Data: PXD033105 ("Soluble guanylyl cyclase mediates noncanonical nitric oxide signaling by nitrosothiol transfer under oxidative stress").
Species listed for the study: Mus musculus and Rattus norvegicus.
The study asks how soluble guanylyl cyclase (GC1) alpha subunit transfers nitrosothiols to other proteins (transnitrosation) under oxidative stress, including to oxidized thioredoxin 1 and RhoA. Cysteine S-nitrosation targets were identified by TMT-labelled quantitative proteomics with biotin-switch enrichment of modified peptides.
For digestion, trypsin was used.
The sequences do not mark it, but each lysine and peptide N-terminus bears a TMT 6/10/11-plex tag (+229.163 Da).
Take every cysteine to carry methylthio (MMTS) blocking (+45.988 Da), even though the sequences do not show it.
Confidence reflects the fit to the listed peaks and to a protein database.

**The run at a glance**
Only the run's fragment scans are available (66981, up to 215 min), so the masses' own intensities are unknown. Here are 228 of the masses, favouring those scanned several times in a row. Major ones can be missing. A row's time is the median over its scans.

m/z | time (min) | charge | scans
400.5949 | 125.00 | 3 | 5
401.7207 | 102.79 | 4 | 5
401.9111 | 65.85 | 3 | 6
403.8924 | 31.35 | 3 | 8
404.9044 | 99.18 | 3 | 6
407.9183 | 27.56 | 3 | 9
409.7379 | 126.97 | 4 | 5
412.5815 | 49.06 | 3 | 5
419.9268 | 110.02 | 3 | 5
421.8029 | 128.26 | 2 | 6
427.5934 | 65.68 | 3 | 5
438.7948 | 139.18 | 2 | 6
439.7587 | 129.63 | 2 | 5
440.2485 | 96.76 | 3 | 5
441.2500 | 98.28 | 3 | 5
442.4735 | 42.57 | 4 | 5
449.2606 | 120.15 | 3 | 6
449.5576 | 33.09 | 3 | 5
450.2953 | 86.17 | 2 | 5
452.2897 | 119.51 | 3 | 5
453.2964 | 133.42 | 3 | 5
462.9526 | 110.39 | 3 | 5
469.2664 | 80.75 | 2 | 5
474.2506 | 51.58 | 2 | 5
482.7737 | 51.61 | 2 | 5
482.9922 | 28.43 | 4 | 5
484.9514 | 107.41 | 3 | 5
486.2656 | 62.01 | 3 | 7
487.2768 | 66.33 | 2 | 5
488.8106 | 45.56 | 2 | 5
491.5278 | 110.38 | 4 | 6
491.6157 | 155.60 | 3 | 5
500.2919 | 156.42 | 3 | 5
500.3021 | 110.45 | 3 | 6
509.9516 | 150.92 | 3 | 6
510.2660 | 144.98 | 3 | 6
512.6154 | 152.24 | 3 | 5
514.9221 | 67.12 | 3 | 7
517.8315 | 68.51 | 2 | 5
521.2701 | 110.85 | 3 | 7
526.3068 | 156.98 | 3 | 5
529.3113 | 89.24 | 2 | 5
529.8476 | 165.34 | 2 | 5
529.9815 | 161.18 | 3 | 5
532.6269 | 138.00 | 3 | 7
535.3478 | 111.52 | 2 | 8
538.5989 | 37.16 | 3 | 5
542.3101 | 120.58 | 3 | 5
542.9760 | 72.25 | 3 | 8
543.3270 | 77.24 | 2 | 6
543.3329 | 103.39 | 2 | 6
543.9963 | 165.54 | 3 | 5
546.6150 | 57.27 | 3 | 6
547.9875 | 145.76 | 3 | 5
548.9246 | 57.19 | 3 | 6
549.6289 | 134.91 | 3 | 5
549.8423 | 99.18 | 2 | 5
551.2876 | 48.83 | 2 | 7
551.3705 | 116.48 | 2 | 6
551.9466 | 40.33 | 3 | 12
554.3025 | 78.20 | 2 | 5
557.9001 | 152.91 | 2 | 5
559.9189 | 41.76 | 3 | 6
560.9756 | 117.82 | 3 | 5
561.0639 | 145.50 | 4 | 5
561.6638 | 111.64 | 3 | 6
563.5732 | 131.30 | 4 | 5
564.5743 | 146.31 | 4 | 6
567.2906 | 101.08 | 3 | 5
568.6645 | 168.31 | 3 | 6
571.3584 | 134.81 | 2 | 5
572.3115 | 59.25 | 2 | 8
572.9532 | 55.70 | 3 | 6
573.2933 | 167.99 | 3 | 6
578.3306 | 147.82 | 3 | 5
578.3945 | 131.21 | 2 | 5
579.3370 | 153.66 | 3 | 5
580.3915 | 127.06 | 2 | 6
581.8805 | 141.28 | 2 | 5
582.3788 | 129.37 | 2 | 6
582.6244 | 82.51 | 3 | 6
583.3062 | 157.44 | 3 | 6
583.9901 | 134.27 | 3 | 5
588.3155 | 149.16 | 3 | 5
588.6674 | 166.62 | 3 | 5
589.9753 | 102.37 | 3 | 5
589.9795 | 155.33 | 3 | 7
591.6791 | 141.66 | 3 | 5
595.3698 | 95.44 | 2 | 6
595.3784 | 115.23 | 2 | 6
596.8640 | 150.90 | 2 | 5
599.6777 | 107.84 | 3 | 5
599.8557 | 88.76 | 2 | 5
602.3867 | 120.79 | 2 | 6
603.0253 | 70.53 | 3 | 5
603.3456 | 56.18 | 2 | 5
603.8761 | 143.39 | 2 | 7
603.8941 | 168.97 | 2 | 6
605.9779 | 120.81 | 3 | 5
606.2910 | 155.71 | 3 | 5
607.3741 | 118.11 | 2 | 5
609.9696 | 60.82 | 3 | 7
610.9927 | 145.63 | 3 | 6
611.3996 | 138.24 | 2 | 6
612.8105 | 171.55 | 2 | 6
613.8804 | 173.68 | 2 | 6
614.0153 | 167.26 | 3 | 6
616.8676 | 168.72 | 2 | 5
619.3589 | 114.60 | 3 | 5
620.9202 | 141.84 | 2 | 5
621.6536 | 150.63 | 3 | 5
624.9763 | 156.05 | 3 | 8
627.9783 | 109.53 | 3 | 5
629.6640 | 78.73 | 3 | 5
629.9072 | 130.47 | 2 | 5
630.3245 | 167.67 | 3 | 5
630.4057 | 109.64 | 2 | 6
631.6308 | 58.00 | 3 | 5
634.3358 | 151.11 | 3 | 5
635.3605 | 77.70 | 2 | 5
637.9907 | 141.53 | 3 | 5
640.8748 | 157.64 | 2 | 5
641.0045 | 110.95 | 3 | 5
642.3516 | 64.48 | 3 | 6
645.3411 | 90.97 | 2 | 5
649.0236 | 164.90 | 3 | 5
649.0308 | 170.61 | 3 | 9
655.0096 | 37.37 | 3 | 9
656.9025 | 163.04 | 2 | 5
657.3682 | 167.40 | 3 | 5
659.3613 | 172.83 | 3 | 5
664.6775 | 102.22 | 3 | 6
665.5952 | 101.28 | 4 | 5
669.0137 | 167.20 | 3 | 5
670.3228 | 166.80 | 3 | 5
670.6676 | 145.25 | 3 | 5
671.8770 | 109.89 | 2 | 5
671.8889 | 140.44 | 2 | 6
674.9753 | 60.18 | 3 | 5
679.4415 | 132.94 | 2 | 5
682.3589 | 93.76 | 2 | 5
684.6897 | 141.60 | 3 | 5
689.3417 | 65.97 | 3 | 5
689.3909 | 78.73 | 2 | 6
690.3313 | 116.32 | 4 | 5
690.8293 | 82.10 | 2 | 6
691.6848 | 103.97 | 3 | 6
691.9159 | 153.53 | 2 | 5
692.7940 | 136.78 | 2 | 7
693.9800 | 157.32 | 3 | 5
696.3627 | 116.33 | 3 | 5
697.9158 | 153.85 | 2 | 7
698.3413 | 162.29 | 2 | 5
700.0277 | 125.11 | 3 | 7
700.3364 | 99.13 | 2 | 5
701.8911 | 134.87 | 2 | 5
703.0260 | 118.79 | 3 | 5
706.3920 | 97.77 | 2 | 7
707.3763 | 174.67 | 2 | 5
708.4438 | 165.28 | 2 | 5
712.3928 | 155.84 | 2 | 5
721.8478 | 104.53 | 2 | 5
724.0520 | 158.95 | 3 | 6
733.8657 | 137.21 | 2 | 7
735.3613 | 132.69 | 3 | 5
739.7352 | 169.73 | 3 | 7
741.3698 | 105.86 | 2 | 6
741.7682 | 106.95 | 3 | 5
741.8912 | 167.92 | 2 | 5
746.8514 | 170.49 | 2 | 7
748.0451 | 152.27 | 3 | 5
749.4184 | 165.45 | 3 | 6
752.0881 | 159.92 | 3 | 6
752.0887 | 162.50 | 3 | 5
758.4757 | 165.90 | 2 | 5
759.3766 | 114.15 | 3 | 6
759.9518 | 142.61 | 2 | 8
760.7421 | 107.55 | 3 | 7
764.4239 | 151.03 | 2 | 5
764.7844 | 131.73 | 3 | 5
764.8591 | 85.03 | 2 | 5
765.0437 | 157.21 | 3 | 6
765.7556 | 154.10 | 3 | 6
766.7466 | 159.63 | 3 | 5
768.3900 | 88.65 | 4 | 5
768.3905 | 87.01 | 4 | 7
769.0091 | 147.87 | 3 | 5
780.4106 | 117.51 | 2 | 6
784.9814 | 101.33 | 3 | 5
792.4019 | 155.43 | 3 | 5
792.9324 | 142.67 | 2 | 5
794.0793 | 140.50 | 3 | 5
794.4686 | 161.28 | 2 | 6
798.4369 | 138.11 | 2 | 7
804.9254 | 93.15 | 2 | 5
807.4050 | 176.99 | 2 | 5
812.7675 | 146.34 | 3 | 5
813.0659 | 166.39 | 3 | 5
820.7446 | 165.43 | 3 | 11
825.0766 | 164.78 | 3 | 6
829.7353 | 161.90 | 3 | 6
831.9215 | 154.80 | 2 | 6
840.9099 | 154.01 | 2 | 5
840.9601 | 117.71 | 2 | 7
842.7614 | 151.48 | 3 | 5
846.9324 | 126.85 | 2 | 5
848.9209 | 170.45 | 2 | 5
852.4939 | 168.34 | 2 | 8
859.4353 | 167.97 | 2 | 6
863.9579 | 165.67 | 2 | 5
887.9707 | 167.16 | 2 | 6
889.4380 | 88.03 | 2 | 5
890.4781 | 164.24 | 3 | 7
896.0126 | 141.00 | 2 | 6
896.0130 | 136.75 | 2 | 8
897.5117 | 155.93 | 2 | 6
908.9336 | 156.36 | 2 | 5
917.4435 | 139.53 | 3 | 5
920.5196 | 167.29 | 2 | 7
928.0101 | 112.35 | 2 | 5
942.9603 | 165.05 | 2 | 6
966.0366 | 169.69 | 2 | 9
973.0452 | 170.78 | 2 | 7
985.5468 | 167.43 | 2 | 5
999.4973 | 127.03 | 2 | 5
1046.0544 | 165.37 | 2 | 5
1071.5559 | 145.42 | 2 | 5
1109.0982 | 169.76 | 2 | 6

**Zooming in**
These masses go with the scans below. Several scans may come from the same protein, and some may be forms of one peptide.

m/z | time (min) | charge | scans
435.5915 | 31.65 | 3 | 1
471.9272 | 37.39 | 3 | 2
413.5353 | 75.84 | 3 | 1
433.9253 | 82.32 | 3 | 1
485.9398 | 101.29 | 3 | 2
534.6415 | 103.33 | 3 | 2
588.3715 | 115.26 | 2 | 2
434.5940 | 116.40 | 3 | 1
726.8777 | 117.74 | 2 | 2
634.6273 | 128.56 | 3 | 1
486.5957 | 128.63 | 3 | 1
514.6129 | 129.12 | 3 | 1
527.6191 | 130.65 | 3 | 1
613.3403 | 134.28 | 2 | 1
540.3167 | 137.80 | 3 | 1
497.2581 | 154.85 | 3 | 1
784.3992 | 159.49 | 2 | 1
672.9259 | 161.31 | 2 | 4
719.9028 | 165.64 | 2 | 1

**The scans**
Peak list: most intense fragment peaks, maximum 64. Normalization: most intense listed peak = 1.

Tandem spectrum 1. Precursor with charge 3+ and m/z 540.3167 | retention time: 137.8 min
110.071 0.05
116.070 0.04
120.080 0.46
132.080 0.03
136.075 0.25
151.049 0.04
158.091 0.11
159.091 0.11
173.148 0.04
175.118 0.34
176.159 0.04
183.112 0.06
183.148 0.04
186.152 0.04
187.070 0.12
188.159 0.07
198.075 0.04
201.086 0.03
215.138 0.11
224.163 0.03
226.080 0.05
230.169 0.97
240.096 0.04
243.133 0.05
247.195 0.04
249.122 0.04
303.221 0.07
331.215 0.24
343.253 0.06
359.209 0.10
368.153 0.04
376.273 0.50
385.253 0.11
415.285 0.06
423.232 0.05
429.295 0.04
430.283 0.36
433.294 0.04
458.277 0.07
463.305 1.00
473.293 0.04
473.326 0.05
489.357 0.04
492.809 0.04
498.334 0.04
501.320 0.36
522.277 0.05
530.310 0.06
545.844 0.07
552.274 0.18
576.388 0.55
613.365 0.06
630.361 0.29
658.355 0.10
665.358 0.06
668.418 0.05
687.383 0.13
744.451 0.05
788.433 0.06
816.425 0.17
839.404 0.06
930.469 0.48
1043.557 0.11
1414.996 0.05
Possible identities:
* TVAEGENLLSK (very strong, 99%)
Protein: Dystonin (Dst, A0A8I5ZQD4, Rattus norvegicus)
Interpreted peaks: EG internal 187.070, AE internal 201.086, tag ion 230.169, a1 303.221, b1 331.215, y1 376.273, b2 430.283, y2 463.305, a3 473.326, b3 501.320, y3 576.388, b4 630.361, b5 687.383, a6 788.433, b6 816.425, b7 930.469, b8 1043.557

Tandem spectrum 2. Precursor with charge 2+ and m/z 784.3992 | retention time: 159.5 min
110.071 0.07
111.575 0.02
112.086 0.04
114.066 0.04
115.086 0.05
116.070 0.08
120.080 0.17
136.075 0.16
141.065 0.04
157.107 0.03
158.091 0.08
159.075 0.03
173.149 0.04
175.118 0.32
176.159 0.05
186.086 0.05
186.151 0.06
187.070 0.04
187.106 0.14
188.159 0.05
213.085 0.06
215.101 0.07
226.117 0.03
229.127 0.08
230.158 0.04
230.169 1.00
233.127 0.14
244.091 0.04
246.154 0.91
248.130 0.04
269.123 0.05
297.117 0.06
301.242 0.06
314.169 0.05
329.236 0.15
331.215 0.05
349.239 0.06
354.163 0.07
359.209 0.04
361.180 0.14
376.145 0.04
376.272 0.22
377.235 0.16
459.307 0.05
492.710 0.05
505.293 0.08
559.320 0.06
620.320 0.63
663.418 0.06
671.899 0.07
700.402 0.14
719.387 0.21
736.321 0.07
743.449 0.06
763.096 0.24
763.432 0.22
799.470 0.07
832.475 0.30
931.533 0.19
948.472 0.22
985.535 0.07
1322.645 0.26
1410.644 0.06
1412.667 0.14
Possible identities:
* FQDVLPYDDAR (very strong, 99%)
Protein: Tyrosine-protein phosphatase non-receptor type 21 (Ptpn21, Q62728, Rattus norvegicus)
Interpreted peaks: R-NH3 immonium 112.086, F immonium 120.080, Y immonium 136.075, y1-H2O 157.107, y1-NH3 158.091, DA-CO internal 159.075, y1 175.118, DA internal 187.070, DV-CO internal 187.106, DV internal 215.101, y2-NH3 229.127, tag ion 230.169, QD internal 244.091, y2 246.154, a1 349.239, y3 361.180, PYD internal 376.145, b1 377.235, b2 505.293, b3 620.320, b4 719.387, y6 736.321, b5 832.475, y8 948.472, b9 1322.645

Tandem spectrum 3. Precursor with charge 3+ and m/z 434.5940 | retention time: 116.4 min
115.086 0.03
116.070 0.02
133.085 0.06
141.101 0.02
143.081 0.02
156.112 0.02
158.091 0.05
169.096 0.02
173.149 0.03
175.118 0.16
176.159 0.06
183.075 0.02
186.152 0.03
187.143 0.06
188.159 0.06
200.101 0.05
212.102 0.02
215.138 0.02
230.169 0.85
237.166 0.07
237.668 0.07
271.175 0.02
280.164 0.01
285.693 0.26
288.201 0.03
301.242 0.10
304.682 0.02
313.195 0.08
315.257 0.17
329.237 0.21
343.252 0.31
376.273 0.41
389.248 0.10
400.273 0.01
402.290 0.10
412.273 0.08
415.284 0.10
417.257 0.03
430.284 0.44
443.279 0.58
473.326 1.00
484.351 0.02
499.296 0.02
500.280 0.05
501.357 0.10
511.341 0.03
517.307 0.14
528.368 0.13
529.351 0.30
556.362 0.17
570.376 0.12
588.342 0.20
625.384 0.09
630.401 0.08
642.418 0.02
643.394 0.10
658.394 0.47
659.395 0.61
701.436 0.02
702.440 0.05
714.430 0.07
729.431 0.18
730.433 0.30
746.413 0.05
Possible identities:
* VNLSAAQTLR (very strong, 99%)
Protein: Programmed cell death protein 10 (Pdcd10, Q6NX65, Rattus norvegicus)
Interpreted peaks: y1-NH3 158.091, y1 175.118, tag ion 230.169, y2-NH3 271.175, y2 288.201, a1 301.242, b1 329.237, y3 389.248, a2 415.284, b2 443.279, y4-H2O 499.296, y4-NH3 500.280, y4 517.307, a3 528.368, b3 556.362, y5 588.342, b4-H2O 625.384, b4 643.394, b5 714.430, y7 746.413

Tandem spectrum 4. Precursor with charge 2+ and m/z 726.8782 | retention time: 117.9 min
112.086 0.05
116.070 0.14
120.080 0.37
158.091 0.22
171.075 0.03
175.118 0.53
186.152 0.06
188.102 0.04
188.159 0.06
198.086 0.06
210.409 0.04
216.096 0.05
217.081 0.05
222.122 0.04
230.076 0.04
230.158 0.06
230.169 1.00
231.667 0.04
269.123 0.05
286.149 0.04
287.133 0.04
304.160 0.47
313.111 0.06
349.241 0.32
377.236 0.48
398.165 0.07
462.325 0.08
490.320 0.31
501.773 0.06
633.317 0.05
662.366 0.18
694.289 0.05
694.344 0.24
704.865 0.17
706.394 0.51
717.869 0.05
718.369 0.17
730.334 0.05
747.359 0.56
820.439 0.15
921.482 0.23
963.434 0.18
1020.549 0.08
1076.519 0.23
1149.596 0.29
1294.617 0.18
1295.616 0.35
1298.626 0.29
Possible identities:
* FITDNTVEER (very strong, 99%)
Protein: SWI/SNF-related matrix-associated actin-dependent regulator of chromatin subfamily A member 5 (Smarca5, Q91ZW3, Mus musculus)
Interpreted peaks: R-NH3 immonium 112.086, F immonium 120.080, y1-NH3 158.091, y1 175.118, NT-CO internal 188.102, NT-H2O internal 198.086, NT internal 216.096, TD internal 217.081, DN internal 230.076, tag ion 230.169, y2-H2O 286.149, y2-NH3 287.133, y2 304.160, a1 349.241, b1 377.236, a2 462.325, b2 490.320, y5 633.317, b4 706.394, precursor-H2O++ 717.869, precursor-NH3++ 718.369, y6-NH3 730.334, y6 747.359, b5 820.439, b6 921.482, y8 963.434, b7 1020.549, y9 1076.519, b8 1149.596

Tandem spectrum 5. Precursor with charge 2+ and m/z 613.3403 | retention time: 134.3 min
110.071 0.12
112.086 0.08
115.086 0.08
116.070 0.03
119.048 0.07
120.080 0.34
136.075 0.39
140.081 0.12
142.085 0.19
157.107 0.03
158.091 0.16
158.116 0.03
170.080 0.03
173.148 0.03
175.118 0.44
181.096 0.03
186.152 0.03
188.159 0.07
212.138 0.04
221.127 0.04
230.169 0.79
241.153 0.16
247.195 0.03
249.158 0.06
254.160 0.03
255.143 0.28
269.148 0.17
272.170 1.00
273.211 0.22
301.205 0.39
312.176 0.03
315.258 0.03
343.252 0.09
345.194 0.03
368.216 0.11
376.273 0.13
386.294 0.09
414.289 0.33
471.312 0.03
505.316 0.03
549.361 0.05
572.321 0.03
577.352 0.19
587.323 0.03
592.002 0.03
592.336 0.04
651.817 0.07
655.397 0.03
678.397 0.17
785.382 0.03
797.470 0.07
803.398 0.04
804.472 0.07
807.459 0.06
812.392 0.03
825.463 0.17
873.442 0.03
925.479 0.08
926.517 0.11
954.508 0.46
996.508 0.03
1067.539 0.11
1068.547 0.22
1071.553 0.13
Possible identities:
* ALYTFEPR (very strong, 99%)
Protein: Osteoclast-stimulating factor 1 (Ostf1, Q6P686, Rattus norvegicus)
Interpreted peaks: R-NH3 immonium 112.086, F immonium 120.080, Y immonium 136.075, y1-H2O 157.107, y1-NH3 158.091, y1 175.118, tag ion 230.169, y2-H2O 254.160, y2-NH3 255.143, y2 272.170, a1 273.211, b1 301.205, a2 386.294, b2 414.289, a3 549.361, b3 577.352, b4 678.397, a5 797.470, b5-H2O 807.459, y6 812.392, b5 825.463, y7 925.479, a6 926.517, b6 954.508

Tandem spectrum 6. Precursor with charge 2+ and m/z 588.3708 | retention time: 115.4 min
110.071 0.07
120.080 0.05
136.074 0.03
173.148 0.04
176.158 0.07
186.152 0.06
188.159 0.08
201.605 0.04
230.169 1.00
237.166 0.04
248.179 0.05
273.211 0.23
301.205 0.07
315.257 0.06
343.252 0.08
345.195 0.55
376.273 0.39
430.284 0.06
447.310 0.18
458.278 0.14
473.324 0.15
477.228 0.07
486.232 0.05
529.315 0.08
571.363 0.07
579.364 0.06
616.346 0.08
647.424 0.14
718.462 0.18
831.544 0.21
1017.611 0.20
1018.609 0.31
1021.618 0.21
Possible identities:
* DIASAIK (moderate, 75%)
Protein: Programmed cell death protein 10 (Pdcd10, Q6NX65, Rattus norvegicus), if the peptide is right
Interpreted peaks: tag ion 230.169, b1 345.195, y1 376.273, a2 430.284, b2 458.278, b3 529.315, precursor-H2O++ 579.364, b4 616.346, y4 647.424, y5 718.462, y6 831.544

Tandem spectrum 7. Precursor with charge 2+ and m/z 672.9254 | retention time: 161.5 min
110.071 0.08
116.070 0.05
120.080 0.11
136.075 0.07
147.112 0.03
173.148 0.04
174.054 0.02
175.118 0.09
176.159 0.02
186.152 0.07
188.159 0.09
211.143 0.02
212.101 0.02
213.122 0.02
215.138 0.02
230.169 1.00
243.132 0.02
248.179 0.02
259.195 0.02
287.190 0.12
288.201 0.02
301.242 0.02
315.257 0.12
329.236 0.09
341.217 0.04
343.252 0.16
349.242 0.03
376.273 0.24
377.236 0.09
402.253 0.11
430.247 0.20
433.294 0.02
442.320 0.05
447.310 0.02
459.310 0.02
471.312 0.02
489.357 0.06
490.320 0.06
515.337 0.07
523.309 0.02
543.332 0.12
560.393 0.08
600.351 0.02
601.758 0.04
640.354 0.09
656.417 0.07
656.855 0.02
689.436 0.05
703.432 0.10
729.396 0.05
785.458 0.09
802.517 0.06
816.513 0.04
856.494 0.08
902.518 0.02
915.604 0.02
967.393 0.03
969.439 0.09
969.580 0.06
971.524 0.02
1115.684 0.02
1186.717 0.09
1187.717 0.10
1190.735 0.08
Possible identities:
* AIELEAIK (weak, 50%)
* AIEIELAK (very weak, 10%)
* AEIIELAK (very weak, 5%)
Interpreted peaks under the best match: tag ion 230.169, y1 376.273, y2 489.357, a3 515.337, b3 543.332, y3 560.393, b4 656.417, y4 689.436, b5 785.458, y5 802.517, b6 856.494, b7 969.580

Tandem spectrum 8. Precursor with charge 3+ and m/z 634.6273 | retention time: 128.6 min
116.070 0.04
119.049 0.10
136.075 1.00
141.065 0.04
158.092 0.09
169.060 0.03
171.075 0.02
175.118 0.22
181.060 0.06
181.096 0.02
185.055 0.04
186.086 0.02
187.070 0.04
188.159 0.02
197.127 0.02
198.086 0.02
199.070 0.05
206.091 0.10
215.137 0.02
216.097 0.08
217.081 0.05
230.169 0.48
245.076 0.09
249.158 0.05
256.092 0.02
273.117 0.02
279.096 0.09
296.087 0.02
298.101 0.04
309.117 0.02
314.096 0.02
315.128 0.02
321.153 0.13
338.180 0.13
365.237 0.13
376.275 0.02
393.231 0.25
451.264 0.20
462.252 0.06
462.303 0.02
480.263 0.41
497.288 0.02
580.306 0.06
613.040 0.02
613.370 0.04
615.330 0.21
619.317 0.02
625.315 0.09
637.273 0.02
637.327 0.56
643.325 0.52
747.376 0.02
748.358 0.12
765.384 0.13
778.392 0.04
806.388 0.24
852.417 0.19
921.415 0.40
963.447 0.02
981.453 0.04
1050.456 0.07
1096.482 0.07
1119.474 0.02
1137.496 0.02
Possible identities:
* YSYYDESQGEIYR (very strong, 99%)
Protein: Protein MEMO1 (Memo1, Q4QQR9, Rattus norvegicus)
Interpreted peaks: Y immonium 136.075, y1-NH3 158.092, GE-H2O internal 169.060, y1 175.118, QG internal 186.086, GE internal 187.070, SQ-H2O internal 198.086, ES-H2O internal 199.070, SQ internal 216.097, ES internal 217.081, tag ion 230.169, DE internal 245.076, SQG internal 273.117, YD internal 279.096, QGE internal 315.128, y2-NH3 321.153, y2 338.180, a1 365.237, b1 393.231, y3 451.264, b2-H2O 462.252, b2 480.263, y4 580.306, a3 615.330, y5-H2O 619.317, b3-H2O 625.315, y5 637.327, b3 643.325, y6-H2O 747.376, y6-NH3 748.358, y6 765.384, a4 778.392, b4 806.388, y7 852.417, b5 921.415, y8-H2O 963.447, y8 981.453, b6 1050.456, y9 1096.482, b7-H2O 1119.474, b7 1137.496

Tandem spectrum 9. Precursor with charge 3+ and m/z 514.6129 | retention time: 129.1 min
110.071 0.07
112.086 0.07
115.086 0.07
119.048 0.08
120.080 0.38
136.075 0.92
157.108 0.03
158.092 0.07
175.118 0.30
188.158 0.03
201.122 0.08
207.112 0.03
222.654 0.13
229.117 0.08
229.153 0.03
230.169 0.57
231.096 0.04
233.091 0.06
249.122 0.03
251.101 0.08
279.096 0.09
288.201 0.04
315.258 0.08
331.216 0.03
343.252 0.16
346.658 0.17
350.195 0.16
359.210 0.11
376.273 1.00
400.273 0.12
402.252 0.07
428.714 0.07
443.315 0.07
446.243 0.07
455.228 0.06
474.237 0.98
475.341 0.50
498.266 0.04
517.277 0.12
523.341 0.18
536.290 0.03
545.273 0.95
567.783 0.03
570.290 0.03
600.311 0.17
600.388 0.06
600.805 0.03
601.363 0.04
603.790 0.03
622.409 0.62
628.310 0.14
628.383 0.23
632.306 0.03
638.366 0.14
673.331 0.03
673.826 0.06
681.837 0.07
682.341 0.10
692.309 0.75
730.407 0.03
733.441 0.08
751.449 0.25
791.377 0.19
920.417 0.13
Possible identities:
* EDAM[Oxidation]VEFVK (very strong, 99%)
Protein: Golgi resident protein GCP60 (Acbd3, Q7TNY6, Rattus norvegicus)
Interpreted peaks: F immonium 120.080, VE-CO internal 201.122, VE internal 229.117, tag ion 230.169, a1 331.216, b1 359.210, y1 376.273, a2 446.243, b2 474.237, y2 475.341, a3 517.277, b3 545.273, y3 622.409, b4-CH4SO 628.310, b4 692.309, y4-H2O 733.441, y4 751.449, b5 791.377, b6 920.417

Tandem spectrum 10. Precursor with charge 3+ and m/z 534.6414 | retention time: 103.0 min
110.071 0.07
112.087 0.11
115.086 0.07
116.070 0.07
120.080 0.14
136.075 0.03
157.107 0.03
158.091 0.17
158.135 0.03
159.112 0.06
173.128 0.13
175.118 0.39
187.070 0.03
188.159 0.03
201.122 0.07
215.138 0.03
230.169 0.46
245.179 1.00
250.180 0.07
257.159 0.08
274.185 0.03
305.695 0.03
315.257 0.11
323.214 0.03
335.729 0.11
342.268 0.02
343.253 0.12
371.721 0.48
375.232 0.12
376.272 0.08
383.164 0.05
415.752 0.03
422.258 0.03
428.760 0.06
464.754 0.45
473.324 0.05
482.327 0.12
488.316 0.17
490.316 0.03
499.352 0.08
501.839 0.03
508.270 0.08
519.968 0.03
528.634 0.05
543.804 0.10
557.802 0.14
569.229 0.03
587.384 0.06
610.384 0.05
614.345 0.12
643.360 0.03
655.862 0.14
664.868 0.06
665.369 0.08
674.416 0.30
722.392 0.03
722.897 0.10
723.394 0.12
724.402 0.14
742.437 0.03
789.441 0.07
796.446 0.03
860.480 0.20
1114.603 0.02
Possible identities:
* IRQDADSVITVR (very strong, 99%)
Protein: Golgi resident protein GCP60 (Acbd3, Q7TNY6, Rattus norvegicus)
Interpreted peaks: R-NH3 immonium 112.087, y1-H2O 157.107, y1-NH3 158.091, TV-CO internal 173.128, y1 175.118, DA internal 187.070, TV internal 201.122, IT internal 215.138, tag ion 230.169, b2++ 250.180, y2-NH3 257.159, y2 274.185, b3-NH3++ 305.695, a1 315.257, b1 343.253, b4++ 371.721, y3 375.232, b6++ 464.754, b2-NH3 482.327, y4 488.316, b2 499.352, b7++ 508.270, precursor-H2O+++ 528.634, b8++ 557.802, y5 587.384, b3-NH3 610.384, b9++ 614.345, b10-H2O++ 655.862, b10++ 664.868, b10++ isotope 665.369, y6 674.416, b4 742.437, y7 789.441, b5-NH3 796.446, y8 860.480, b8 1114.603

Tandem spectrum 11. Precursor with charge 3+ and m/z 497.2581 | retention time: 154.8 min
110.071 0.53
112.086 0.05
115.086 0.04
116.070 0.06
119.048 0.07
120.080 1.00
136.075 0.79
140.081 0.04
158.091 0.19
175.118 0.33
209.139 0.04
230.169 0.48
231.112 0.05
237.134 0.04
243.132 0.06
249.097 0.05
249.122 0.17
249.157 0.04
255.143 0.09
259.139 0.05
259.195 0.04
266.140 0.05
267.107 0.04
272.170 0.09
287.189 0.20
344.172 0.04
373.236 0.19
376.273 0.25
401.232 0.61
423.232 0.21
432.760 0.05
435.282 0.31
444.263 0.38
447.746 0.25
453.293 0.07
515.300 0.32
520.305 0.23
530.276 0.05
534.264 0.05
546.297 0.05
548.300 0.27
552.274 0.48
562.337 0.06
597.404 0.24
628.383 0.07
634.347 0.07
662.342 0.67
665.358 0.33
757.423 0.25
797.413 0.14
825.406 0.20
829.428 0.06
Possible identities:
* GNFNYIEFTR (very strong, 99%)
Protein: Myosin regulatory light chain RLC-A (Rlc-a, P13832, Rattus norvegicus) (or a close relative)
Interpreted peaks: R-NH3 immonium 112.086, F immonium 120.080, Y immonium 136.075, y1-NH3 158.091, y1 175.118, tag ion 230.169, FT-H2O internal 231.112, IE internal 243.132, FT internal 249.122, y2-NH3 259.139, a1 259.195, b1 287.189, a2 373.236, b2 401.232, y3 423.232, a3 520.305, y4-H2O 534.264, b3 548.300, y4 552.274, a4 634.347, b4 662.342, y5 665.358, a5 797.413, b5 825.406

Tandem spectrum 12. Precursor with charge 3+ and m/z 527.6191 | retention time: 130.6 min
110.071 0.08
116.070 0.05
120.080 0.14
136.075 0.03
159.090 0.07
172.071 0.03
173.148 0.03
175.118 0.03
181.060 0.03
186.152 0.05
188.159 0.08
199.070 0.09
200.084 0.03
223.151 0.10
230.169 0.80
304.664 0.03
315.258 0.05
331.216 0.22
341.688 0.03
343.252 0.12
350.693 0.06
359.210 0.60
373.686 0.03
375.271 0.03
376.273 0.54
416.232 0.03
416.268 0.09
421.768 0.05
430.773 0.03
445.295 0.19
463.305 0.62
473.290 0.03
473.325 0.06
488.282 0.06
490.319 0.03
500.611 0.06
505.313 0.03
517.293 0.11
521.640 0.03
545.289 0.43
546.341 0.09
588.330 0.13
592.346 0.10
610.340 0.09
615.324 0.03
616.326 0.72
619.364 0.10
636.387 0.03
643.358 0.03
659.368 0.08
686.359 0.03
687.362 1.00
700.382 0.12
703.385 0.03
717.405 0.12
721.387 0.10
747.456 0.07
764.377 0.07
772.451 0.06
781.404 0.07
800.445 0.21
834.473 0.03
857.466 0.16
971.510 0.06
Possible identities:
* EWAALGNM[Oxidation]SK (very strong, 99%)
Protein: Golgi resident protein GCP60 (Acbd3, Q7TNY6, Rattus norvegicus)
Interpreted peaks: W immonium 159.090, GN internal 172.071, y2-H2O++ 223.151, tag ion 230.169, a1 331.216, b1 359.210, y1 376.273, y2-H2O 445.295, y2 463.305, a2 517.293, b2 545.289, y3-CH4SO 546.341, a3 588.330, y3 610.340, b3 616.326, a4 659.368, b4 687.362, y5-CH4SO 717.405, y5-NH3 764.377, a5 772.451, y5 781.404, b5 800.445, b6 857.466, b7 971.510

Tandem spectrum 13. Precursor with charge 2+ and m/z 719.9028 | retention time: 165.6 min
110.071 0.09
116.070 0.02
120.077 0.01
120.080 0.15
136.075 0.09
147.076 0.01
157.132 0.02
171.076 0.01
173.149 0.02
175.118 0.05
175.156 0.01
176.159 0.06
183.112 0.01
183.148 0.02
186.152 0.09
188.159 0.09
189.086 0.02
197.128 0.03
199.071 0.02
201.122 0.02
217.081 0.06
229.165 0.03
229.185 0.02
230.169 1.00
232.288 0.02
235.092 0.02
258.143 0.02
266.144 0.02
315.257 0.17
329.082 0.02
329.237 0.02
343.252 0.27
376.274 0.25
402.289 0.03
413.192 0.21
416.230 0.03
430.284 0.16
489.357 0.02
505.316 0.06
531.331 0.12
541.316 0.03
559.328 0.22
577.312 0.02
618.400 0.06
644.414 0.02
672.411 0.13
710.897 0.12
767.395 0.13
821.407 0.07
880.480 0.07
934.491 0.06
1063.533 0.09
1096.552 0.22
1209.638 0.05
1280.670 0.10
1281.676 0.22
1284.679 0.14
Possible identities:
* LSEICIEK (very strong, 99%)
Protein: E3 ubiquitin-protein ligase listerin (Ltn1, F1M9Q3, Rattus norvegicus)
Interpreted peaks: SE-CO internal 189.086, SE-H2O internal 199.071, SE internal 217.081, tag ion 230.169, a1 315.257, b1 343.252, y1 376.274, a2 402.289, b2 430.284, y2 505.316, a3 531.331, b3-H2O 541.316, b3 559.328, y3 618.400, a4 644.414, b4 672.411, precursor-H2O++ 710.897, y4 767.395, b5 821.407, y5 880.480, b6 934.491, b7 1063.533, y7 1096.552

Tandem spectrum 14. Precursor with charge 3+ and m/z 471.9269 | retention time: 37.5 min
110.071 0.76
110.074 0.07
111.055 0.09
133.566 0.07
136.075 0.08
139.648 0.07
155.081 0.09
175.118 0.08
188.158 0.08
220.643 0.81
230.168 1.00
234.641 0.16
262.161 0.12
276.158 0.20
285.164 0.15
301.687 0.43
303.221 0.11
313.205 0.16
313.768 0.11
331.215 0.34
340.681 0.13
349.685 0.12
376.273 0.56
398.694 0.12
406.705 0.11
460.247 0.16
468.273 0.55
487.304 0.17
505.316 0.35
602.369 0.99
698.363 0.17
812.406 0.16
Possible identities:
* THTENPEK (very strong, 99%)
Protein: Golgi resident protein GCP60 (Acbd3, Q7TNY6, Rattus norvegicus)
Interpreted peaks: H immonium 110.071, tag ion 230.168, b2++ 234.641, b3-H2O++ 276.158, b3++ 285.164, y3++ 301.687, a1 303.221, b1 331.215, b4-H2O++ 340.681, b4++ 349.685, y1 376.273, b5++ 406.705, b2 468.273, y2-H2O 487.304, y2 505.316, y3 602.369, b4 698.363, b5 812.406

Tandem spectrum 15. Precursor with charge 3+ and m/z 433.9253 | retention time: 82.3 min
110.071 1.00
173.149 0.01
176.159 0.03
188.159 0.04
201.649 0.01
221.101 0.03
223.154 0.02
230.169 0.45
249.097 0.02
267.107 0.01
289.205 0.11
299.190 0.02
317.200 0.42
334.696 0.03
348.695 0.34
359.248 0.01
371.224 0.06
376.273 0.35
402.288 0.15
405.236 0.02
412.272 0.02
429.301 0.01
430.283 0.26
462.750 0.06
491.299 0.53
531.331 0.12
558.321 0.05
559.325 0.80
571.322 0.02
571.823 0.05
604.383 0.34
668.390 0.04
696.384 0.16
Possible identities:
* SIEHLDK (very strong, 99%)
Protein: Protein MEMO1 (Memo1, Q4QQR9, Rattus norvegicus)
Interpreted peaks: H immonium 110.071, tag ion 230.169, EH-H2O internal 249.097, EH internal 267.107, a1 289.205, b1 317.200, b4++ 348.695, y1-NH3 359.248, y4++ 371.224, y1 376.273, a2 402.288, b5++ 405.236, b2-H2O 412.272, b2 430.283, b6++ 462.750, y2 491.299, a3 531.331, b3 559.325, y3 604.383, a4 668.390, b4 696.384

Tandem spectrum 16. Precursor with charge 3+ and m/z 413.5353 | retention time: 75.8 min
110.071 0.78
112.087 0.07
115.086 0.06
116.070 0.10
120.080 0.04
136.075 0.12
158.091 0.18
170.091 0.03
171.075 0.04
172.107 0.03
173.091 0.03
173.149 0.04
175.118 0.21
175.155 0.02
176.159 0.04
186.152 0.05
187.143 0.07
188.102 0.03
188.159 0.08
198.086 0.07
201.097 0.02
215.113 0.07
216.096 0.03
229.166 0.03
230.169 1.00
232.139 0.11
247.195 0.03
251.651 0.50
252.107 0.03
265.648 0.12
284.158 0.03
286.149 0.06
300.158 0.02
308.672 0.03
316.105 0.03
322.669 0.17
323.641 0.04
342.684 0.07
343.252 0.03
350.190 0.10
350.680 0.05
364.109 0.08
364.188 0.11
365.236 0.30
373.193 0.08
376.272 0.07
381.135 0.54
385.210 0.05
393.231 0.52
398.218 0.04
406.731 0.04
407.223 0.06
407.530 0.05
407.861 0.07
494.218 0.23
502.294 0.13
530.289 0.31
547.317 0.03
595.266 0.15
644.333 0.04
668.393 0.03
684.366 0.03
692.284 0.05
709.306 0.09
Possible identities:
* YHNTICGR (very strong, 99%)
Protein: Protein MEMO1 (Memo1, Q4QQR9, Rattus norvegicus)
Interpreted peaks: H immonium 110.071, R-NH3 immonium 112.087, Y immonium 136.075, y1-NH3 158.091, y1 175.118, NT-CO internal 188.102, NT-H2O internal 198.086, y2-NH3 215.113, NT internal 216.096, tag ion 230.169, y2 232.139, HN internal 252.107, b2++ 265.648, b3++ 322.669, y3-NH3 364.109, b4-H2O++ 364.188, a1 365.236, b4++ 373.193, y3 381.135, b1 393.231, precursor-H2O+++ 407.530, precursor-NH3+++ 407.861, y4 494.218, a2 502.294, b2 530.289, y5 595.266, b3 644.333, y6-NH3 692.284, y6 709.306

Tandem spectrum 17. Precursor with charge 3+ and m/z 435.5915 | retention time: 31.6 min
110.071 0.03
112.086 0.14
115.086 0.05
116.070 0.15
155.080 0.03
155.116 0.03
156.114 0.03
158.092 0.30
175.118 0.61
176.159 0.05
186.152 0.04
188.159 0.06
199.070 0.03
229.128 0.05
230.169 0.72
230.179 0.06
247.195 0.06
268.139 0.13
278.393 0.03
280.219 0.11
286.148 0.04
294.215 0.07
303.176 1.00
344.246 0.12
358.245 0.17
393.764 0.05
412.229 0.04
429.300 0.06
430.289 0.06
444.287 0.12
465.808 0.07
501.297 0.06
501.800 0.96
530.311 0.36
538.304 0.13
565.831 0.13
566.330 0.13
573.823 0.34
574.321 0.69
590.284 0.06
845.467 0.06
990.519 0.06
Possible identities:
* KQATDGAR (very strong, 99%)
Protein: Osteoclast-stimulating factor 1 (Ostf1, Q6P686, Rattus norvegicus)
Interpreted peaks: R-NH3 immonium 112.086, y1-NH3 158.092, y1 175.118, y2-NH3 229.128, tag ion 230.169, y3-NH3 286.148, b1++ 294.215, y3 303.176, b2++ 358.245, b3++ 393.764, b4++ 444.287, b5++ 501.800, b6++ 530.311, b7++ 565.831, b7++ isotope 566.330, y6 590.284

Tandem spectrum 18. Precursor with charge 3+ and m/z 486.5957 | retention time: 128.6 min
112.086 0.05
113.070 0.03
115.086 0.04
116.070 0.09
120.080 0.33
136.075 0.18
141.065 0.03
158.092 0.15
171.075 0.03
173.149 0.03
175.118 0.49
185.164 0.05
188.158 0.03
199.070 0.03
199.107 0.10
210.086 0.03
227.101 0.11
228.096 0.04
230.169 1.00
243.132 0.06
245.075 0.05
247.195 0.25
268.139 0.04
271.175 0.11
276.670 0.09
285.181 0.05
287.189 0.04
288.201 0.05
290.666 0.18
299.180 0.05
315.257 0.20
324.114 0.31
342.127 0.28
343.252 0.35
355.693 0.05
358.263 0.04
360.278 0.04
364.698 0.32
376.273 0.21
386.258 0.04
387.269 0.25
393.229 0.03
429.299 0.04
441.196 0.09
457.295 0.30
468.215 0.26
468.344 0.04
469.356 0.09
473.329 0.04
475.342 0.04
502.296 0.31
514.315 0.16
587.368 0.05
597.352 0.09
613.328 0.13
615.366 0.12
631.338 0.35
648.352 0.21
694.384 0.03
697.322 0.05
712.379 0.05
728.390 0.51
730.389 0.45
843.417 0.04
Possible identities:
* LNGTDPEDVIR (very strong, 99%)
Protein: Myosin regulatory light chain RLC-A (Rlc-a, P13832, Rattus norvegicus) (or a close relative)
Interpreted peaks: R-NH3 immonium 112.086, y1-NH3 158.092, y1 175.118, PE-CO internal 199.107, PE internal 227.101, tag ion 230.169, ED internal 245.075, y2-NH3 271.175, y2 288.201, a1 315.257, DPE-H2O internal 324.114, DPE internal 342.127, b1 343.252, y6-H2O++ 355.693, y6++ 364.698, y3 387.269, a2 429.299, PEDV internal 441.196, b2 457.295, y4 502.296, b3 514.315, a4 587.368, b4-H2O 597.352, y5-H2O 613.328, b4 615.366, y5 631.338, b5-H2O 712.379, y6 728.390, b5 730.389, y7 843.417

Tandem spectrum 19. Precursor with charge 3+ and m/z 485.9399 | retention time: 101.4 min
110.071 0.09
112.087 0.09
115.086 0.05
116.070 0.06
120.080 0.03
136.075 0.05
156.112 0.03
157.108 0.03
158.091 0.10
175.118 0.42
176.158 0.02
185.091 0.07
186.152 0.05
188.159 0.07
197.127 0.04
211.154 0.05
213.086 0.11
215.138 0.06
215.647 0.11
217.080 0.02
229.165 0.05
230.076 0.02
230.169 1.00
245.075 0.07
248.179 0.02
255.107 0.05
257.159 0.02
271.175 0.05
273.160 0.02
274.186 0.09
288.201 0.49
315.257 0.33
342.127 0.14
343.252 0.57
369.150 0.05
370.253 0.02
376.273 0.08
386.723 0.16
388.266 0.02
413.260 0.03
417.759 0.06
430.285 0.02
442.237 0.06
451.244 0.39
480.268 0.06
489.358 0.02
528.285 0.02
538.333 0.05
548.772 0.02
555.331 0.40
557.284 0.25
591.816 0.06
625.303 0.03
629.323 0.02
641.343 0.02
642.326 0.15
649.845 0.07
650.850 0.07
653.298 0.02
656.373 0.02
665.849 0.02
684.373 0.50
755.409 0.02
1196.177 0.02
Possible identities:
* IPDEINDRVR (very strong, 99%)
Protein: Programmed cell death protein 10 (Pdcd10, Q6NX65, Rattus norvegicus)
Interpreted peaks: R-NH3 immonium 112.087, y1-H2O 157.108, y1-NH3 158.091, y1 175.118, PD-CO internal 185.091, PD internal 213.086, y3++ 215.647, DE-CO internal 217.080, ND internal 230.076, tag ion 230.169, DE internal 245.075, y2-NH3 257.159, y4++ 273.160, y2 274.186, a1 315.257, PDE internal 342.127, b1 343.252, y6++ 386.723, y3-NH3 413.260, y3 430.285, y7-H2O++ 442.237, y7++ 451.244, precursor-NH3+++ 480.268, y4-NH3 528.285, y9-NH3++ 548.772, b3 555.331, y9++ 557.284, b8++ 591.816, y5-NH3 642.326, a4 656.373, b4 684.373, y6-NH3 755.409

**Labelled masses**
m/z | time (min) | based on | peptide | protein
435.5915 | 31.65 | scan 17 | KQATDGAR | Ostf1
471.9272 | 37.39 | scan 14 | THTENPEK | Acbd3
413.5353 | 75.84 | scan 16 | YHNTICGR | Memo1
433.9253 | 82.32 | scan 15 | SIEHLDK | Memo1
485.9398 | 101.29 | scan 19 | IPDEINDRVR | Pdcd10
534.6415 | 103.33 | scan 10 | IRQDADSVITVR | Acbd3
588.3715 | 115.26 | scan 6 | DIASAIK (uncertain) | Pdcd10, if the peptide is right
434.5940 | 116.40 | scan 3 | VNLSAAQTLR | Pdcd10
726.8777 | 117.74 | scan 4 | FITDNTVEER | Smarca5
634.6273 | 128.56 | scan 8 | YSYYDESQGEIYR | Memo1
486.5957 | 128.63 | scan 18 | LNGTDPEDVIR | Rlc-a (or a close relative)
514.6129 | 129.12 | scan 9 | EDAM[Oxidation]VEFVK | Acbd3
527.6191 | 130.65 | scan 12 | EWAALGNM[Oxidation]SK | Acbd3
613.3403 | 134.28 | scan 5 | ALYTFEPR | Ostf1
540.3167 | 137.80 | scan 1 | TVAEGENLLSK | Dst
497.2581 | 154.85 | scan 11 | GNFNYIEFTR | Rlc-a (or a close relative)
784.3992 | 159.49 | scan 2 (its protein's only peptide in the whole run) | FQDVLPYDDAR | Ptpn21 (rests on one peptide)
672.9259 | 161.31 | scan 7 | AIELEAIK (uncertain) | -
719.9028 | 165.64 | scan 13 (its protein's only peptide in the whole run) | LSEICIEK | Ltn1 (rests on one peptide)

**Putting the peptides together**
- Scans 3 and 19: 2 peptides of Programmed cell death protein 10 (Pdcd10, Q6NX65, Rattus norvegicus). These scans cover residues 34-43 and 115-124 of its 210 residues. Scan 6 may belong here too.
- Scans 5 and 17: 2 peptides of Osteoclast-stimulating factor 1 (Ostf1, Q6P686, Rattus norvegicus). These scans cover residues 19-26 and 192-199 of its 214 residues.
- Scans 8, 15 and 16: 3 peptides of Protein MEMO1 (Memo1, Q4QQR9, Rattus norvegicus). These scans cover residues 199-218 and 239-246 of its 297 residues.
- Scans 9, 10, 12 and 14: 4 peptides of Golgi resident protein GCP60 (Acbd3, Q7TNY6, Rattus norvegicus). These scans cover residues 142-160, 337-344 and 384-395 of its 526 residues.
- Scans 11 and 18: 2 peptides of Myosin regulatory light chain RLC-A (Rlc-a, P13832, Rattus norvegicus). These scans cover residues 94-104 and 152-161 of its 172 residues. Each could also come from a close relative.